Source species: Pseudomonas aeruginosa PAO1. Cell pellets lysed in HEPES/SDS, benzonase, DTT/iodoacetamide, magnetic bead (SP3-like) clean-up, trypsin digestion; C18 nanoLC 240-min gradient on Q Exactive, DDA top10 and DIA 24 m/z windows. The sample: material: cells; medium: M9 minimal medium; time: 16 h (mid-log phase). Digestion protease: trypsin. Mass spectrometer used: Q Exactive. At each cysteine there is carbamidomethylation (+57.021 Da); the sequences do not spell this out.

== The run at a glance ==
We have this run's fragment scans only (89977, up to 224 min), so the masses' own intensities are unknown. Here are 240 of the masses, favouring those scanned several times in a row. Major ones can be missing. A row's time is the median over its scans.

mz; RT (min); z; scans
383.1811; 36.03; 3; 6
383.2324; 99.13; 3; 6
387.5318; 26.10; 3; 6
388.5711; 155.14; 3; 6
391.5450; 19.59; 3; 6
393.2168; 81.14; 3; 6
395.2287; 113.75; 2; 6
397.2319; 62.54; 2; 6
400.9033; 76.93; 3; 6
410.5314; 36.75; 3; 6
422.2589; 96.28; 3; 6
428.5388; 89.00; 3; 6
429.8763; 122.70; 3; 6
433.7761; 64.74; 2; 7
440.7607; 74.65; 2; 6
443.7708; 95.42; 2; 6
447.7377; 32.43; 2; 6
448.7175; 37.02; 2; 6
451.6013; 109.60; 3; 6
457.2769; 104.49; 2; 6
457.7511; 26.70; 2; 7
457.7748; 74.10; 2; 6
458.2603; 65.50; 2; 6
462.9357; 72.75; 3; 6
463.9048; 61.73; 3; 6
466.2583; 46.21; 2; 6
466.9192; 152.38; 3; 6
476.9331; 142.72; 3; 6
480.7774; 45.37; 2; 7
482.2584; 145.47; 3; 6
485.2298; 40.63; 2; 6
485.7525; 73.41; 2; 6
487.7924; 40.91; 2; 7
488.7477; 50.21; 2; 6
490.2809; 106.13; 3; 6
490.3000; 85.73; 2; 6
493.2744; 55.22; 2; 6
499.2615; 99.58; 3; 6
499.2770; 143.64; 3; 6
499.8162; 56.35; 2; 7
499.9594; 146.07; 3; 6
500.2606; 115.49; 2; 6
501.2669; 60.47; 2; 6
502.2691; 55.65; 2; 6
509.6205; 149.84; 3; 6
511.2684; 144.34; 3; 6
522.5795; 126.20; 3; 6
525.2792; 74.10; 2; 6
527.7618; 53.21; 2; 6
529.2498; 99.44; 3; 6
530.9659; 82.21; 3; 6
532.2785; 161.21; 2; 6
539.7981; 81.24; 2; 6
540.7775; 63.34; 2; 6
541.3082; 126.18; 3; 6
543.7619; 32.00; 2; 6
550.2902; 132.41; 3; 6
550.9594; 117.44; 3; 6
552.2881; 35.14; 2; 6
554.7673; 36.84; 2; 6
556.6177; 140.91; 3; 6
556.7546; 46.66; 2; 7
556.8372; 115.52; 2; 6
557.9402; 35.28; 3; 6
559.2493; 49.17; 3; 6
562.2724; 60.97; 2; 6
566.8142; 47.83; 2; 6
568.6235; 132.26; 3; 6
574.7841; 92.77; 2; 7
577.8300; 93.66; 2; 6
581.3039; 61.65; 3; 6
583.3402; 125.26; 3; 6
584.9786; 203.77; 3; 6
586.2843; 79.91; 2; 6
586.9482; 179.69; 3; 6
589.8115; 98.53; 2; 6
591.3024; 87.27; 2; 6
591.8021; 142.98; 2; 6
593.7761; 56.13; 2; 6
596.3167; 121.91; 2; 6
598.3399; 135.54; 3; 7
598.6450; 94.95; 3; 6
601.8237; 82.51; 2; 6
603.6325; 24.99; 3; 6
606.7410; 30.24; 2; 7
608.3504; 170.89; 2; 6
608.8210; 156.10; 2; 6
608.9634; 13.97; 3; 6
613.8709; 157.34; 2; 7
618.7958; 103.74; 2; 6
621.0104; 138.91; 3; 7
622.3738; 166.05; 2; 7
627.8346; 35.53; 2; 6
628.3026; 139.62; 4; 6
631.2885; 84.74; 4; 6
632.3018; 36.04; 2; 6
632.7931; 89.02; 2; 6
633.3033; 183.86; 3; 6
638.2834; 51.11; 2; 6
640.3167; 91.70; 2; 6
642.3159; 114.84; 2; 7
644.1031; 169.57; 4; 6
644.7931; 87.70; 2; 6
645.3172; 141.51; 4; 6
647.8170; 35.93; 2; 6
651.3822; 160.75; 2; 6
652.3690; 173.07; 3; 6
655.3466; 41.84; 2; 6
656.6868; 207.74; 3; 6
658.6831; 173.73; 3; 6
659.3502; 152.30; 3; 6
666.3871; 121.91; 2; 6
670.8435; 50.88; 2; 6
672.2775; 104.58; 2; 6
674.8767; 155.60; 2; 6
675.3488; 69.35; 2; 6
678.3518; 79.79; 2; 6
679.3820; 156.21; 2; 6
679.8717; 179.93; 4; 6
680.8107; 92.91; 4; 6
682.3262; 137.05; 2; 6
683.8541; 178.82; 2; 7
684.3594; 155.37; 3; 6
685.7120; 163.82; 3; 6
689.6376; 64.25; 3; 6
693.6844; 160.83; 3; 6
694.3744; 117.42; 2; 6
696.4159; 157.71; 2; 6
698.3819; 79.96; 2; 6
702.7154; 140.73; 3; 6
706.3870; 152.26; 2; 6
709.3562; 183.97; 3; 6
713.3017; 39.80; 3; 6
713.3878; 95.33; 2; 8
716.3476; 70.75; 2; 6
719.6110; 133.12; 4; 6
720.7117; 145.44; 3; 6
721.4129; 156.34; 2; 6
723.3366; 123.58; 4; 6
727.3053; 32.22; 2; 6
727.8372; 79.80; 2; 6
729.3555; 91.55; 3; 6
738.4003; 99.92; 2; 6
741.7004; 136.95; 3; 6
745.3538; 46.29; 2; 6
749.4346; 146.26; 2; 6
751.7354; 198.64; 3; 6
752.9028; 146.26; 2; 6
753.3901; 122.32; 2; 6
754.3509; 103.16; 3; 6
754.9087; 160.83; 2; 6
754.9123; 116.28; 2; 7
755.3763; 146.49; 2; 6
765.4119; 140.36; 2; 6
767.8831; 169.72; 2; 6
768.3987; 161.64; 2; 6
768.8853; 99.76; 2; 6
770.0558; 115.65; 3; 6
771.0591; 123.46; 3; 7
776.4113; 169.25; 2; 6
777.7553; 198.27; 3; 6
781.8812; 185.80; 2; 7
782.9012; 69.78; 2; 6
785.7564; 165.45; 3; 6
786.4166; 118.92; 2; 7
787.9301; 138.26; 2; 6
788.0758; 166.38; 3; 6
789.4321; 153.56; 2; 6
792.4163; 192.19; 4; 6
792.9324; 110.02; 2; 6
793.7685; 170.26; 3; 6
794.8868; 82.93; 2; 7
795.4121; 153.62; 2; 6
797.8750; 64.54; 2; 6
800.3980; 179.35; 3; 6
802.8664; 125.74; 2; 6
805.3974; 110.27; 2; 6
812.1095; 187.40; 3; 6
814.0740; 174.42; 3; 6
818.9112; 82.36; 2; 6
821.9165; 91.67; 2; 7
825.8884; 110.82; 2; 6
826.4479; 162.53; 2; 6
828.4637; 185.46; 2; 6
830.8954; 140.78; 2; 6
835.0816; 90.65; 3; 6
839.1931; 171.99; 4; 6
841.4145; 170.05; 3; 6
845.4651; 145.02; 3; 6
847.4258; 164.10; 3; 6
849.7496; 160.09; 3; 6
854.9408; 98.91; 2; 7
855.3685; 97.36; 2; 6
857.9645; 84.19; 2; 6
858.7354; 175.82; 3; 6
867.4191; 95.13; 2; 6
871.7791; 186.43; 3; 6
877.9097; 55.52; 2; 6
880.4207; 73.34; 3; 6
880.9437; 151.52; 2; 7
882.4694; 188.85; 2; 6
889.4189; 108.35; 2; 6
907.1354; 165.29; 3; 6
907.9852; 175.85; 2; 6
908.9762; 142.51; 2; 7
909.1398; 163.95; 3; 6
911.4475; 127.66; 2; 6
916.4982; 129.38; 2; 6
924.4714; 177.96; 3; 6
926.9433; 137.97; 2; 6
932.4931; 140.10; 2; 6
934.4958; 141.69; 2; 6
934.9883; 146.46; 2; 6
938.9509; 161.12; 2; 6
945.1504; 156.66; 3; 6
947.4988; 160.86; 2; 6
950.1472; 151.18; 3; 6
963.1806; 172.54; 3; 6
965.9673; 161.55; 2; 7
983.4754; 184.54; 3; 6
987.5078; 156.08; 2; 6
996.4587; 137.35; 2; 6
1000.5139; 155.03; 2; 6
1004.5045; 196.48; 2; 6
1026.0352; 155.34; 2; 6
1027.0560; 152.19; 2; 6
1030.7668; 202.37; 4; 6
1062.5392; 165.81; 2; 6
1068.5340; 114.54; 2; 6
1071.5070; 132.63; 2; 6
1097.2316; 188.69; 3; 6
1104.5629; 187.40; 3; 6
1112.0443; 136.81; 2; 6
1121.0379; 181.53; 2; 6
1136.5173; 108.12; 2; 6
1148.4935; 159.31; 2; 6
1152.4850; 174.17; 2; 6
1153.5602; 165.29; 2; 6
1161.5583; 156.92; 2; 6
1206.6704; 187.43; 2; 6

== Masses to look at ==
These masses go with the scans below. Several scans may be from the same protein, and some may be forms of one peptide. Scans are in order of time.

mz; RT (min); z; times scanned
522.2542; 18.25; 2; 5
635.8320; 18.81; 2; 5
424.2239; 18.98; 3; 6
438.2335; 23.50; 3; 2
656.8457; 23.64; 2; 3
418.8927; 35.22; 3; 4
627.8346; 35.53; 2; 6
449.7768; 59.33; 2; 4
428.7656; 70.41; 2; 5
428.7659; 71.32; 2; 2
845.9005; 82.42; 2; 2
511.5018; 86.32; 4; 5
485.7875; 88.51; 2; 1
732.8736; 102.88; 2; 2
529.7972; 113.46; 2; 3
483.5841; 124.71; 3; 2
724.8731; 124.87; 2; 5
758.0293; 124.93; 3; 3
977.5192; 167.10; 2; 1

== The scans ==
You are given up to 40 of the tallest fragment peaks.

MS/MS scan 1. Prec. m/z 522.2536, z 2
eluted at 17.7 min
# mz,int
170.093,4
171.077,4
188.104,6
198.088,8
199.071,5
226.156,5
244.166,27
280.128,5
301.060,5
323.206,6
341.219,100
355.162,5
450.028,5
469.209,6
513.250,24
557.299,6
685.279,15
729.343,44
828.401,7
Fragment ions:
244.166  y2
341.219  y3
557.299  y5
729.343  y7
226.156  y2-H2O
323.206  y3-H2O
198.088  b2-H2O
199.071  b2-NH3
355.162  b4-NH3
469.209  b5-H2O
685.279  b7-H2O
188.104  a2
513.250  prec-H2O++
Plausible peptides:
1. QSVGDSEPPK (99%)

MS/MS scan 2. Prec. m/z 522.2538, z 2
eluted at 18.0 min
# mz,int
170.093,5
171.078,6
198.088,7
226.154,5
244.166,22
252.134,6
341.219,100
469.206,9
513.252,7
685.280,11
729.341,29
The same precursor as scan 1 and at about the same time. Recurring here: that scan's y2, y3 and y7.
Fragment ions:
244.166  y2
341.219  y3
729.341  y7
226.154  y2-H2O
198.088  b2-H2O
469.206  b5-H2O
685.280  b7-H2O
513.252  prec-H2O++
Plausible peptides:
1. QSVGDSEPPK (90%)

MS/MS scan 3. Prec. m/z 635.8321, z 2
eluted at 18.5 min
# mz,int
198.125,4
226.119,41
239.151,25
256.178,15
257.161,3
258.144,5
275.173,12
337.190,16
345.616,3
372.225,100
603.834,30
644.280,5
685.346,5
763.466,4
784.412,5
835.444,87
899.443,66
Fragment ions:
275.173  y2
372.225  y3
256.178  b2
685.346  b6
784.412  b7
899.443  b8
257.161  y2-H2O
258.144  y2-NH3
239.151  b2-NH3
835.444  b8-CH4SO
603.834  prec-CH4SO++
198.125  internal-PQ-CO
226.119  internal-PQ
Plausible peptides:
1. VRPGM(ox)QVDPQK (98%)

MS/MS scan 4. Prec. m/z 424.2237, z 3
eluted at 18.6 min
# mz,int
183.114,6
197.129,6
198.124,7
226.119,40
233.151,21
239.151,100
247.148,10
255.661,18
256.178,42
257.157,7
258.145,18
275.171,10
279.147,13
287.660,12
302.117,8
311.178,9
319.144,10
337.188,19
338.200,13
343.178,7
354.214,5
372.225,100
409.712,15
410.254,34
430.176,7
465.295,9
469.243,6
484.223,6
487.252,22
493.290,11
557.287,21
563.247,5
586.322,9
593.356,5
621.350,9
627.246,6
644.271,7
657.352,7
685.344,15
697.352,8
The same neutral mass as scan 3, at another charge and at about the same time. The peaks in common include that scan's b2, b6, y2 and y3.
Fragment ions:
275.171  y2
372.225  y3
487.252  y4
586.322  y5
256.178  b2
410.254  b4
557.287  b5
279.147  b5++
685.344  b6
343.178  b6++
258.145  y2-NH3
354.214  y3-H2O
469.243  y4-H2O
697.352  y6-NH3
239.151  b2-NH3
493.290  b5-CH4SO
621.350  b6-CH4SO
657.352  a6
198.124  internal-PQ-CO
226.119  internal-PQ
302.117  internal-PGM(ox)
430.176  internal-PGM(ox)Q
644.271  internal-PGM(ox)QVD
Plausible peptides:
1. VRPGM(ox)QVDPQK (99%)

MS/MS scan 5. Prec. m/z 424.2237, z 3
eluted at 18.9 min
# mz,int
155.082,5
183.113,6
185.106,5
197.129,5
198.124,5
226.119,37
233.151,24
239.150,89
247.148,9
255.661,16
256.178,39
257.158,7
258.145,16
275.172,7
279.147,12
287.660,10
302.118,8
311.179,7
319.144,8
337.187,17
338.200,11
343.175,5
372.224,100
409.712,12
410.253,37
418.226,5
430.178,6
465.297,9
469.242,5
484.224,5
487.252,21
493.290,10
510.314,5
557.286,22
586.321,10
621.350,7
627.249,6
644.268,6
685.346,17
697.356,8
The same precursor as scan 4 and at about the same time. The peaks in common include scan 4's b5, b5++, b6, b6++, y2, y3, y4 and y5.
Fragment ions:
275.172  y2
372.224  y3
487.252  y4
586.321  y5
256.178  b2
410.253  b4
557.286  b5
279.147  b5++
685.346  b6
343.175  b6++
258.145  y2-NH3
469.242  y4-H2O
697.356  y6-NH3
239.150  b2-NH3
493.290  b5-CH4SO
621.350  b6-CH4SO
418.226  prec-H2O+++
155.082  internal-PG
198.124  internal-PQ-CO
226.119  internal-PQ
302.118  internal-PGM(ox)
430.178  internal-PGM(ox)Q
644.268  internal-PGM(ox)QVD
Plausible peptides:
1. VRPGM(ox)QVDPQK (99%)

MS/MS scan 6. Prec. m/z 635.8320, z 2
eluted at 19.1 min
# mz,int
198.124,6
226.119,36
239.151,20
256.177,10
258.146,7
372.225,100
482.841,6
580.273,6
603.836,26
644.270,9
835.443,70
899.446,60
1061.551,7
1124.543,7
Same precursor as scan 3. Shared peaks include that scan's b2, b8 and y3.
Fragment ions:
372.225  y3
256.177  b2
899.446  b8
1124.543  b10
258.146  y2-NH3
239.151  b2-NH3
835.443  b8-CH4SO
603.836  prec-CH4SO++
198.124  internal-PQ-CO
226.119  internal-PQ
644.270  internal-PGM(ox)QVD
Plausible peptides:
1. VRPGM(ox)QVDPQK (90%)

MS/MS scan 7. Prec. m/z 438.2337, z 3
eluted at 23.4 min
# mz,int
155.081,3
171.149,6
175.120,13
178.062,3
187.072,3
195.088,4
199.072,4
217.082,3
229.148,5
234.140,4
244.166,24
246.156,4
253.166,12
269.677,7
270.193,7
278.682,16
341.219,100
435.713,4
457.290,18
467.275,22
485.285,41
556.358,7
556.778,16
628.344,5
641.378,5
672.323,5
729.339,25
Relative to scan 2, the neutral mass is about 269.19 Da heavier. Shared peaks include scan 2's y2, y3 and y7.
Fragment ions:
244.166  y2
341.219  y3
672.323  y6
729.339  y7
270.193  b2
485.285  b4
641.378  b6
253.166  b2-NH3
467.275  b4-H2O
234.140  b4-H2O++
457.290  a4
199.072  internal-SE-H2O
217.082  internal-SE
Plausible peptides:
1. LRQSVGDSEPPK (99%)

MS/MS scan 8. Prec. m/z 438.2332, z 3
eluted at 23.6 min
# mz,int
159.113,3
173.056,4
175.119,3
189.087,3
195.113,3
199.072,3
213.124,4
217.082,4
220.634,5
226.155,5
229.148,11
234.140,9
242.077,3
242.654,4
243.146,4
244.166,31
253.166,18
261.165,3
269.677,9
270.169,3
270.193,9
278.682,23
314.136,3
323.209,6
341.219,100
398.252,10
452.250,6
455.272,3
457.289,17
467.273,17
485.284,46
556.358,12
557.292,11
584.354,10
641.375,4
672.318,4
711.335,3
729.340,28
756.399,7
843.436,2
The same precursor as scan 7 and at about the same time. Recurring here: scan 7's b2, b4, b6, y2, y3, y6 and y7.
Fragment ions:
244.166  y2
341.219  y3
557.292  y5
672.318  y6
729.340  y7
270.193  b2
398.252  b3
485.284  b4
243.146  b4++
584.354  b5
641.375  b6
756.399  b7
843.436  b8
226.155  y2-H2O
323.209  y3-H2O
452.250  y4-H2O
711.335  y7-H2O
253.166  b2-NH3
467.273  b4-H2O
234.140  b4-H2O++
457.289  a4
556.358  a5
173.056  internal-GD
189.087  internal-SE-CO
195.113  internal-PP
199.072  internal-SE-H2O
217.082  internal-SE
314.136  internal-SEP
Plausible peptides:
1. LRQSVGDSEPPK (99%)

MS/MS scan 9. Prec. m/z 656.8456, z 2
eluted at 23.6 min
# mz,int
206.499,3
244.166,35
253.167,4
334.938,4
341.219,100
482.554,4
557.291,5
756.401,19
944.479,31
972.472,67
The same neutral mass as scan 8, in a different charge state and at about the same time. The peaks in common include scan 8's b7, y2, y3 and y5.
Fragment ions:
244.166  y2
341.219  y3
557.291  y5
756.401  b7
972.472  b9
253.167  b2-NH3
944.479  a9
Plausible peptides:
1. LRQSVGDSEPPK (90%)

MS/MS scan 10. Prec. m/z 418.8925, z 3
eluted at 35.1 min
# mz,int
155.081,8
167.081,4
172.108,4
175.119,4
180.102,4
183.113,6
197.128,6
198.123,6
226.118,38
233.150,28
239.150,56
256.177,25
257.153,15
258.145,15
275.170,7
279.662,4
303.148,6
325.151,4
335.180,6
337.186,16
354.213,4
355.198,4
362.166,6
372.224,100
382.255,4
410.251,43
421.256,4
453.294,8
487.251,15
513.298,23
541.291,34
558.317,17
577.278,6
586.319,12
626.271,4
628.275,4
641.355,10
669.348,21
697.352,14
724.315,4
Relative to scan 4, the neutral mass is about 15.99 Da lighter. Shared peaks include that scan's b2, b4, y2, y3, y4 and y5. Moved by the same mass, divided by the ion's charge: that scan's b5 to 541.291, b6 to 669.348, b6++ to 335.180.
Fragment ions:
275.170  y2
372.224  y3
487.251  y4
586.319  y5
256.177  b2
410.251  b4
541.291  b5
669.348  b6
335.180  b6++
258.145  y2-NH3
354.213  y3-H2O
355.198  y3-NH3
697.352  y6-NH3
239.150  b2-NH3
382.255  a4
513.298  a5
641.355  a6
155.081  internal-PG
198.123  internal-PQ-CO
226.118  internal-PQ
628.275  internal-PGMQVD
Plausible peptides:
1. VRPGMQVDPQK (99%)

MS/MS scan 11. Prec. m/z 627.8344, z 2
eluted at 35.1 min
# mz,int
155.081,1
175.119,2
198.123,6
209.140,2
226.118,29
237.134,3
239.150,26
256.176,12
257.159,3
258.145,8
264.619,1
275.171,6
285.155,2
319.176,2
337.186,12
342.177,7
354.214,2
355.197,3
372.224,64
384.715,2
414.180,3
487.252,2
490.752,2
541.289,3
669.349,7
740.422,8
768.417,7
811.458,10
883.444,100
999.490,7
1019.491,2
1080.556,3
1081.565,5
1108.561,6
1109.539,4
Same neutral mass as scan 10, in a different charge state and at about the same time. The peaks in common include that scan's b2, b5, b6, y2, y3 and y4.
Fragment ions:
275.171  y2
372.224  y3
487.252  y4
999.490  y9
256.176  b2
541.289  b5
669.349  b6
768.417  b7
384.715  b7++
883.444  b8
490.752  b9++
1108.561  b10
257.159  y2-H2O
258.145  y2-NH3
354.214  y3-H2O
355.197  y3-NH3
239.150  b2-NH3
740.422  a7
1080.556  a10
155.081  internal-PG
198.123  internal-PQ-CO
226.118  internal-PQ
414.180  internal-PGMQ
Plausible peptides:
1. VRPGMQVDPQK (99%)

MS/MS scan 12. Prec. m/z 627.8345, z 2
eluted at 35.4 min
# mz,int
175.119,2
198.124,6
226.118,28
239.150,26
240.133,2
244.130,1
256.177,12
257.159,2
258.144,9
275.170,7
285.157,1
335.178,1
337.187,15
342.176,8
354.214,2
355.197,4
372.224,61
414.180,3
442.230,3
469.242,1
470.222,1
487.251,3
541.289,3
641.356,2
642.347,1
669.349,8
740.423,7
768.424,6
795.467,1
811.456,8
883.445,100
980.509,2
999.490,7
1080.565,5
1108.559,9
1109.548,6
The same precursor as scan 11 and at about the same time. The peaks in common include scan 11's b6, b7, b8, b10, y2, y3, y4 and y9.
Fragment ions:
275.170  y2
372.224  y3
487.251  y4
999.490  y9
256.177  b2
541.289  b5
669.349  b6
335.178  b6++
768.424  b7
883.445  b8
442.230  b8++
980.509  b9
1108.559  b10
257.159  y2-H2O
258.144  y2-NH3
354.214  y3-H2O
355.197  y3-NH3
469.242  y4-H2O
470.222  y4-NH3
239.150  b2-NH3
641.356  a6
740.423  a7
1080.565  a10
198.124  internal-PQ-CO
226.118  internal-PQ
414.180  internal-PGMQ
Plausible peptides:
1. VRPGMQVDPQK (99%)

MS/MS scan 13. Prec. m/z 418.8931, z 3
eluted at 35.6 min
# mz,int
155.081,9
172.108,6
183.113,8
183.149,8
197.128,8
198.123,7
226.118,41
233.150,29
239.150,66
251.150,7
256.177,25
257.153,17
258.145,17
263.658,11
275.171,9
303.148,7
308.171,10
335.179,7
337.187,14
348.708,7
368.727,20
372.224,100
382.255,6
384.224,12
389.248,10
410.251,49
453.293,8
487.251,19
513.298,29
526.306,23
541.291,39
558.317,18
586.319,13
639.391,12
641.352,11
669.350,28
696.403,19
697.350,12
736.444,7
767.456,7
Same precursor as scan 10. Shared peaks include scan 10's b4, b5, b6, b6++, y2, y3, y4 and y5.
Fragment ions:
275.171  y2
372.224  y3
487.251  y4
586.319  y5
256.177  b2
410.251  b4
541.291  b5
669.350  b6
335.179  b6++
258.145  y2-NH3
697.350  y6-NH3
239.150  b2-NH3
382.255  a4
513.298  a5
641.352  a6
155.081  internal-PG
198.123  internal-PQ-CO
226.118  internal-PQ
Plausible peptides:
1. VRPGMQVDPQK (99%)
Probable second peptide in the scan: VPLHTLR (2+), giving b2 197.128, y3 389.248, y4 526.306, y5 639.391, y6 736.444

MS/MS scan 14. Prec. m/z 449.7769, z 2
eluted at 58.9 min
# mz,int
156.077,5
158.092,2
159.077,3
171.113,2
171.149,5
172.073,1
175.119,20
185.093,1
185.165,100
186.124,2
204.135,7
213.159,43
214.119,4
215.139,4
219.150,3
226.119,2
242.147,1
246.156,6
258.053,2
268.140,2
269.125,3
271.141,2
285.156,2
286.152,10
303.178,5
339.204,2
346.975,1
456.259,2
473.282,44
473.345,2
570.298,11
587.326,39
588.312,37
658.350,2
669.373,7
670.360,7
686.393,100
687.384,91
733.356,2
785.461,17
Fragment ions:
175.119  y1
303.178  y2
473.282  y4
587.326  y5
686.393  y6
785.461  y7
213.159  b2
158.092  y1-NH3
286.152  y2-NH3
456.259  y4-NH3
570.298  y5-NH3
669.373  y6-NH3
185.165  a2
171.113  internal-GL
172.073  internal-NG
186.124  internal-VN-CO
214.119  internal-VN
242.147  internal-LQ
271.141  internal-VNG
285.156  internal-NGL
Plausible peptides:
1. IVVNGLQR (99%)

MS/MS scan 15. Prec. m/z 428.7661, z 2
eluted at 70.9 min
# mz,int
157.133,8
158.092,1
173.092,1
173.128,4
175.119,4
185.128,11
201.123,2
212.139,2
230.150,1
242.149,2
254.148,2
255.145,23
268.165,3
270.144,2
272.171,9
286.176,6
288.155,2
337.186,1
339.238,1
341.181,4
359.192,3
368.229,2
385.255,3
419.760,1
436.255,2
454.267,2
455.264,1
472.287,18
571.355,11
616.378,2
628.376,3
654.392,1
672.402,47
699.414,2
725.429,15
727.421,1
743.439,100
Fragment ions:
672.402  y6
743.439  y7
185.128  b2
654.392  y6-H2O
725.429  y7-H2O
157.133  a2
419.760  prec-H2O++
Plausible peptides:
1. IAKNVSPK (25%)
2. another sequence or form (75%)

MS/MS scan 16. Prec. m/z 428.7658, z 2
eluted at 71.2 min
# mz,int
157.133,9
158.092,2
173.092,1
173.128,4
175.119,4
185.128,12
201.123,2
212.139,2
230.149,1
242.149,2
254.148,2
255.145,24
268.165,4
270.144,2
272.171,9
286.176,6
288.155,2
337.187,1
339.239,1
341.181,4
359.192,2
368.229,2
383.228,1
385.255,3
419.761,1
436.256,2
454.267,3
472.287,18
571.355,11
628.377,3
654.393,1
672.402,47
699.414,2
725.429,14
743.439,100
Fragment ions:
672.402  y6
743.439  y7
185.128  b2
654.393  y6-H2O
725.429  y7-H2O
157.133  a2
419.761  prec-H2O++
Plausible peptides:
1. IAKNVSPK (35%)
2. another sequence or form (65%)

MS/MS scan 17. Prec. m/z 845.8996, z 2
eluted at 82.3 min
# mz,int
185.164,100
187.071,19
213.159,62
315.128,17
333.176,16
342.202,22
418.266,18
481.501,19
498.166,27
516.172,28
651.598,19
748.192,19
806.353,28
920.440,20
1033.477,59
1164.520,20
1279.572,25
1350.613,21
Fragment ions:
333.176  y3
806.353  y7
1033.477  y9
1164.520  y10
213.159  b2
342.202  b3
185.164  a2
187.071  internal-EG
315.128  internal-EAN
Plausible peptides:
1. IVEANMNLTDQEGEK (90%)

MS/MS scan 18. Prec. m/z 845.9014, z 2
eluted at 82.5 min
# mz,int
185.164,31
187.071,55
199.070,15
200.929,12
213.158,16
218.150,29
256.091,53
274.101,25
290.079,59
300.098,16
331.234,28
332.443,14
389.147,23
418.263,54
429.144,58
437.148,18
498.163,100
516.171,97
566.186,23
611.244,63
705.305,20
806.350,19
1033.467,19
The same precursor as scan 17 and at about the same time. Recurring here: scan 17's b2, y7 and y9.
Fragment ions:
705.305  y6
806.350  y7
1033.467  y9
213.158  b2
185.164  a2
Plausible peptides:
1. IVEANMNLTDQEGEK (90%)

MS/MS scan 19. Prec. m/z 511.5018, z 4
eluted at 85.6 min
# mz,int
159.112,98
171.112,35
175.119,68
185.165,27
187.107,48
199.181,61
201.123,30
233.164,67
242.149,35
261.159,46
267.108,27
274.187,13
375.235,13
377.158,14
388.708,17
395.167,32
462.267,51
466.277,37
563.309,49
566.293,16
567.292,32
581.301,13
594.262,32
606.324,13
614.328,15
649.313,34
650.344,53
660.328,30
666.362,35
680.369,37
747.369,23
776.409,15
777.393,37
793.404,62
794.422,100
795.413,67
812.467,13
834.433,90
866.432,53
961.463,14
Fragment ions:
175.119  y1
466.277  y3
581.301  y4
680.369  y5
866.432  y7
267.108  b2
395.167  b3
594.262  b5
777.393  y6-H2O
377.158  b3-H2O
Plausible peptides:
1. EHQAQIQNDLADVDYKR (99%)
Probable second peptide in the scan: IFILHADHEQNASTSTVR (4+), giving b2 261.159, y2 274.187, y3 375.235, y4 462.267, y5 563.309, y6 650.344

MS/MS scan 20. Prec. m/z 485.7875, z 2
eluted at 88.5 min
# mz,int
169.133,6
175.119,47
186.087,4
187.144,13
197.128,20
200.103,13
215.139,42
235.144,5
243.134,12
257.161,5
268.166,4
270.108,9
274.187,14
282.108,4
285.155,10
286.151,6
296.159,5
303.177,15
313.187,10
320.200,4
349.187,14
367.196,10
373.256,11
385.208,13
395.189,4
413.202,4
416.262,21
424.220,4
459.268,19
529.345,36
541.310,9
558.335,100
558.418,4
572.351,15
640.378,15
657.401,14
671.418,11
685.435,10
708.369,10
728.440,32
Fragment ions:
175.119  y1
303.177  y2
416.262  y3
529.345  y4
657.401  y5
728.440  y6
243.134  b2
286.151  y2-NH3
640.378  y5-NH3
296.159  b3-H2O
424.220  b4-H2O
215.139  a2
200.103  internal-AQ
313.187  internal-LAQ
Plausible peptides:
1. ELAQLIQR (99%)

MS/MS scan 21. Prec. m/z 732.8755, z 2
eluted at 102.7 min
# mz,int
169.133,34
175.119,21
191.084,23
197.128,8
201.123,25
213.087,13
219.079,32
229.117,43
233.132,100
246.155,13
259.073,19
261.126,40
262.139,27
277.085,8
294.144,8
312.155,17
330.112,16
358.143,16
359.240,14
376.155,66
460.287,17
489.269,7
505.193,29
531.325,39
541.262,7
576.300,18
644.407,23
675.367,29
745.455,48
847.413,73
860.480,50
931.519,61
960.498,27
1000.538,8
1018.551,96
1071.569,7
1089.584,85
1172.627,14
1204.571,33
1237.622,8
Fragment ions:
175.119  y1
246.155  y2
359.240  y3
460.287  y4
531.325  y5
644.407  y6
745.455  y7
860.480  y8
931.519  y9
1018.551  y10
1089.584  y11
229.117  b2
376.155  b3
1000.538  y10-H2O
1071.569  y11-H2O
1172.627  y12-CH4SO
312.155  b3-CH4SO
358.143  b3-H2O
541.262  b6-CH4SO
201.123  a2
191.084  internal-M(ox)A-CO
219.079  internal-M(ox)A
259.073  internal-EM(ox)-H2O
277.085  internal-EM(ox)
Plausible peptides:
1. VEM(ox)ASADTLATLAR (90%)
Probable second peptide in the scan: M(ox)LDEIGDVSNIDK (2+), giving b2 261.126, y2 262.139, y4 489.269, b4 505.193, y5 576.300, y6 675.367, y8 847.413, y9 960.498, y11 1204.571

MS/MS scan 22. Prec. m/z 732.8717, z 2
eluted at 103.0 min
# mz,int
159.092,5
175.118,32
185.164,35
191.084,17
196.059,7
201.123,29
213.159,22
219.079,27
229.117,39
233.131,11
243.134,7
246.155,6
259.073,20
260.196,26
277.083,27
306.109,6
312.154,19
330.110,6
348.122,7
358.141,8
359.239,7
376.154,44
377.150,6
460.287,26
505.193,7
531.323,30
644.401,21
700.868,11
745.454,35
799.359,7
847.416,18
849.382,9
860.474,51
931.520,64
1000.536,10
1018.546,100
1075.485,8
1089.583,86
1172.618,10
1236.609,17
The same precursor as scan 21 and at about the same time. Shared peaks include that scan's y4, y5, y6, y7, y8, y9, y10 and y11.
Fragment ions:
175.118  y1
246.155  y2
359.239  y3
460.287  y4
531.323  y5
644.401  y6
745.454  y7
860.474  y8
931.520  y9
1018.546  y10
1089.583  y11
1236.609  y12
229.117  b2
376.154  b3
1000.536  y10-H2O
1172.618  y12-CH4SO
312.154  b3-CH4SO
358.141  b3-H2O
201.123  a2
700.868  prec-CH4SO++
191.084  internal-M(ox)A-CO
219.079  internal-M(ox)A
259.073  internal-EM(ox)-H2O
277.083  internal-EM(ox)
306.109  internal-M(ox)AS
330.110  internal-EM(ox)A-H2O
348.122  internal-EM(ox)A
377.150  internal-M(ox)ASA
Plausible peptides:
1. VEM(ox)ASADTLATLAR (99%)

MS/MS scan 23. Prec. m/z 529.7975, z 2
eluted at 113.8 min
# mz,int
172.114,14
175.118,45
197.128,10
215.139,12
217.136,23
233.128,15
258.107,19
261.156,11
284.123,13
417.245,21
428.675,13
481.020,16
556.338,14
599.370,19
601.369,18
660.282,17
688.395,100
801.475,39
Fragment ions:
175.118  y1
417.245  y3
601.369  y5
688.395  y6
801.475  y7
258.107  b3
Plausible peptides:
1. GAELSALIER (99%)

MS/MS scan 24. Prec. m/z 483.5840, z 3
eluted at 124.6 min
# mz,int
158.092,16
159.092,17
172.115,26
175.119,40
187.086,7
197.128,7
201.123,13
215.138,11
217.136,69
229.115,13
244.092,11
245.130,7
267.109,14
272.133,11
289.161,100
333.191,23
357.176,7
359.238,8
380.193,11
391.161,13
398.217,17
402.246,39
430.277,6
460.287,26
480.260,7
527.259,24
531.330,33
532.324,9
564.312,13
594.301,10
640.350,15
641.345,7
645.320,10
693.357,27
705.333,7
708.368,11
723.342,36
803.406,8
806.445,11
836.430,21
Fragment ions:
175.119  y1
289.161  y3
402.246  y4
398.217  b3
527.259  b4
640.350  b5
803.406  b6
158.092  y1-NH3
272.133  y3-NH3
357.176  internal-NEI
380.193  internal-LHE
Plausible peptides:
1. FLHEIYNEIGGR as its M+1 isotope (90%)

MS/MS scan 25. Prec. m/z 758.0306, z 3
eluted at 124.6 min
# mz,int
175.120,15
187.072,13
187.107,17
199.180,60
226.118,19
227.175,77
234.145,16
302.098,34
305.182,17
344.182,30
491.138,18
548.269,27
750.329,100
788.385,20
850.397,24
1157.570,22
Fragment ions:
234.145  y2
305.182  y3
548.269  y5
750.329  y7
227.175  b2
199.180  a2
187.107  internal-VS
Plausible peptides:
1. LLLDYAQAYNSGNVSDDQASK (90%)

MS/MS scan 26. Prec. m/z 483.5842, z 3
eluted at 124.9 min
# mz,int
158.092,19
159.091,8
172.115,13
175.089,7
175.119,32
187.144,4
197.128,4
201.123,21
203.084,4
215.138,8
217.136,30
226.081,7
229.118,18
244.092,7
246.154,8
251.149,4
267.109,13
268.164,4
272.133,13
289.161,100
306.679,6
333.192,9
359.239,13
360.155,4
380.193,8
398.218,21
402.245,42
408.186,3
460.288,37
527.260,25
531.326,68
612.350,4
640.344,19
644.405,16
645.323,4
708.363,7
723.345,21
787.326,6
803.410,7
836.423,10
Against scan 22, the neutral mass is about 16.00 Da lighter. Shared peaks include scan 22's b2, y1, y2, y3, y4, y5 and y6. Moved by the same mass: that scan's b3 to 360.155.
Fragment ions:
175.119  y1
246.154  y2
359.239  y3
460.288  y4
531.326  y5
644.405  y6
229.118  b2
360.155  b3
158.092  y1-NH3
787.326  b8-H2O
201.123  a2
Plausible peptides:
1. VEMASADTLATLAR (99%)
Probable second peptide in the scan: FLHEIYNEIGGR (3+), giving y3 289.161, b3 398.218, y4 402.245, b4 527.260, b5 640.344, b6 803.410

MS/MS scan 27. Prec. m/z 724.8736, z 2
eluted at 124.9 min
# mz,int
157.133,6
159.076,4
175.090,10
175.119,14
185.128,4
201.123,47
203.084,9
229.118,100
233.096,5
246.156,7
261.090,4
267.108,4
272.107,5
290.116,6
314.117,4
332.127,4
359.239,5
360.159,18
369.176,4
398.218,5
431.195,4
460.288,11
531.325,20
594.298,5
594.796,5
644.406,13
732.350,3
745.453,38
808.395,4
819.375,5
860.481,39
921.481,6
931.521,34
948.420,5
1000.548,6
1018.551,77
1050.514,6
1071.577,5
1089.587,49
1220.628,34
The same neutral mass as scan 26, in a different charge state and at about the same time. Shared peaks include scan 26's b2, b3, y1, y2, y3, y4, y5 and y6.
Fragment ions:
175.119  y1
246.156  y2
359.239  y3
460.288  y4
531.325  y5
644.406  y6
745.453  y7
860.481  y8
931.521  y9
1018.551  y10
1089.587  y11
1220.628  y12
229.118  b2
360.159  b3
431.195  b4
1000.548  y10-H2O
1071.577  y11-H2O
201.123  a2
157.133  internal-LA-CO
159.076  internal-AS
175.090  internal-MA-CO
185.128  internal-LA
203.084  internal-MA
233.096  internal-EM-CO
261.090  internal-EM
272.107  internal-MAS-H2O
290.116  internal-MAS
314.117  internal-EMA-H2O
332.127  internal-EMA
Plausible peptides:
1. VEMASADTLATLAR (99%)

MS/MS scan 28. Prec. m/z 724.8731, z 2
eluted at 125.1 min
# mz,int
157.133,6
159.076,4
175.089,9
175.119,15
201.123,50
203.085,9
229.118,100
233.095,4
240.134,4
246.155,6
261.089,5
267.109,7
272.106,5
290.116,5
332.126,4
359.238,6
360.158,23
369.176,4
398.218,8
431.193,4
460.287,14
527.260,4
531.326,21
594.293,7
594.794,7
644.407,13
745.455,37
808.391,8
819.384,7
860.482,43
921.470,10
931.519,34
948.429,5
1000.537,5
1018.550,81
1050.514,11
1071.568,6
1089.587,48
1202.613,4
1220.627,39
Same neutral mass as scan 26, in a different charge state and at about the same time. The peaks in common include scan 26's b2, b3, y1, y2, y3, y4, y5 and y6.
Fragment ions:
175.119  y1
246.155  y2
359.238  y3
460.287  y4
531.326  y5
644.407  y6
745.455  y7
860.482  y8
931.519  y9
1018.550  y10
1089.587  y11
1220.627  y12
229.118  b2
360.158  b3
431.193  b4
1000.537  y10-H2O
1071.568  y11-H2O
1202.613  y12-H2O
201.123  a2
159.076  internal-AS
175.089  internal-MA-CO
203.085  internal-MA
233.095  internal-EM-CO
261.089  internal-EM
272.106  internal-MAS-H2O
290.116  internal-MAS
332.126  internal-EMA
Plausible peptides:
1. VEMASADTLATLAR (99%)

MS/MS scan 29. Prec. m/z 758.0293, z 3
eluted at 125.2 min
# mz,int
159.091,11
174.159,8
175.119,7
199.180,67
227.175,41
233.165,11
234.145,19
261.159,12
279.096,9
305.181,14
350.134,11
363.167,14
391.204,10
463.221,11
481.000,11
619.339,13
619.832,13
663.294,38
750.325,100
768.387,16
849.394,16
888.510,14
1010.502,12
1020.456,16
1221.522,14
The same precursor as scan 25. Recurring here: scan 25's b2, y2, y3 and y7.
Fragment ions:
234.145  y2
305.181  y3
663.294  y6
750.325  y7
849.394  y8
1020.456  y10
1221.522  y12
227.175  b2
199.180  a2
279.096  internal-DY
350.134  internal-DYA
363.167  internal-YAQ
463.221  internal-LDYA
Plausible peptides:
1. LLLDYAQAYNSGNVSDDQASK (90%)

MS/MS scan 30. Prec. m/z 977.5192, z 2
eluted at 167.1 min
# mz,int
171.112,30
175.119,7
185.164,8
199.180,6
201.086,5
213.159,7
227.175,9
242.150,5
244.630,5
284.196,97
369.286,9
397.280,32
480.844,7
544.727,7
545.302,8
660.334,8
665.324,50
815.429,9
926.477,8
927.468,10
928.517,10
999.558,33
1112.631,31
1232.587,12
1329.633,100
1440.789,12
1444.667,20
Fragment ions:
175.119  y1
545.302  y4
660.334  y5
1232.587  y10
1329.633  y11
665.324  y11++
1444.667  y12
171.112  b2
284.196  b3
397.280  b4
369.286  a4
185.164  internal-VL-CO
199.180  internal-LL-CO
213.159  internal-VL
227.175  internal-LL
242.150  internal-LQ
Plausible peptides:
1. AVLLIDPPFEQADELQR (99%)

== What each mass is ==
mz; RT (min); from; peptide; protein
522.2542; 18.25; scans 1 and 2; QSVGDSEPPK; mexE
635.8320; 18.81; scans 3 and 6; VRPGM(ox)QVDPQK; mexE
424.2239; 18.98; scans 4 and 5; VRPGM(ox)QVDPQK; mexE
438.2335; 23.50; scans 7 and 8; LRQSVGDSEPPK; mexE
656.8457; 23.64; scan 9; LRQSVGDSEPPK; mexE
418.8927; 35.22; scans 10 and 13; VRPGMQVDPQK; mexE
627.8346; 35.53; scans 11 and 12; VRPGMQVDPQK; mexE
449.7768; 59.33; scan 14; IVVNGLQR; mexE
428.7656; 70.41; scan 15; IAKNVSPK (only a guess); Transcriptional regulator (A0A071L5M7), if the peptide is right
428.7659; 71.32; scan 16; IAKNVSPK (only a guess); Transcriptional regulator (A0A071L5M7), if the peptide is right
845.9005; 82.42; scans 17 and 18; IVEANMNLTDQEGEK; Transcriptional regulator (A0A071L5M7)
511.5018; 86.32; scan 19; EHQAQIQNDLADVDYKR; Transcriptional regulator (A0A071L5M7)
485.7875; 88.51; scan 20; ELAQLIQR; rbfA
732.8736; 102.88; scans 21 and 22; VEM(ox)ASADTLATLAR; mexE
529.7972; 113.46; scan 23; GAELSALIER; rbfA
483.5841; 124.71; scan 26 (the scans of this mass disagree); VEMASADTLATLAR; mexE
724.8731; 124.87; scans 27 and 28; VEMASADTLATLAR; mexE
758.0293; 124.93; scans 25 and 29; LLLDYAQAYNSGNVSDDQASK; Transcriptional regulator (A0A071L5M7)
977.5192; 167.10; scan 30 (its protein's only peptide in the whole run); AVLLIDPPFEQADELQR; rlmJ (rests on one peptide)

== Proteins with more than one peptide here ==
- Scans 1, 2, 3, 4, 5, 6, 7, 8, 9, 10, 11, 12, 13, 14, 21, 22, 26, 27 and 28: 5 peptides of Resistance-Nodulation-Cell Division (RND) multidrug efflux membrane fusion protein MexE (mexE, Q9I0Y9). These scans cover residues 355-399 of its 414 residues.
- Scans 17, 18, 19, 25 and 29: 3 peptides of Transcriptional regulator (CAZ10_33105, A0A071L5M7). These scans cover residues 34-50, 53-67 and 89-109 of its 167 residues. Scans 15 and 16 may belong here too.
- Scans 20 and 23: 2 peptides of Ribosome-binding factor A (rbfA, Q9HV56). These scans cover residues 18-25 and 105-114 of its 129 residues.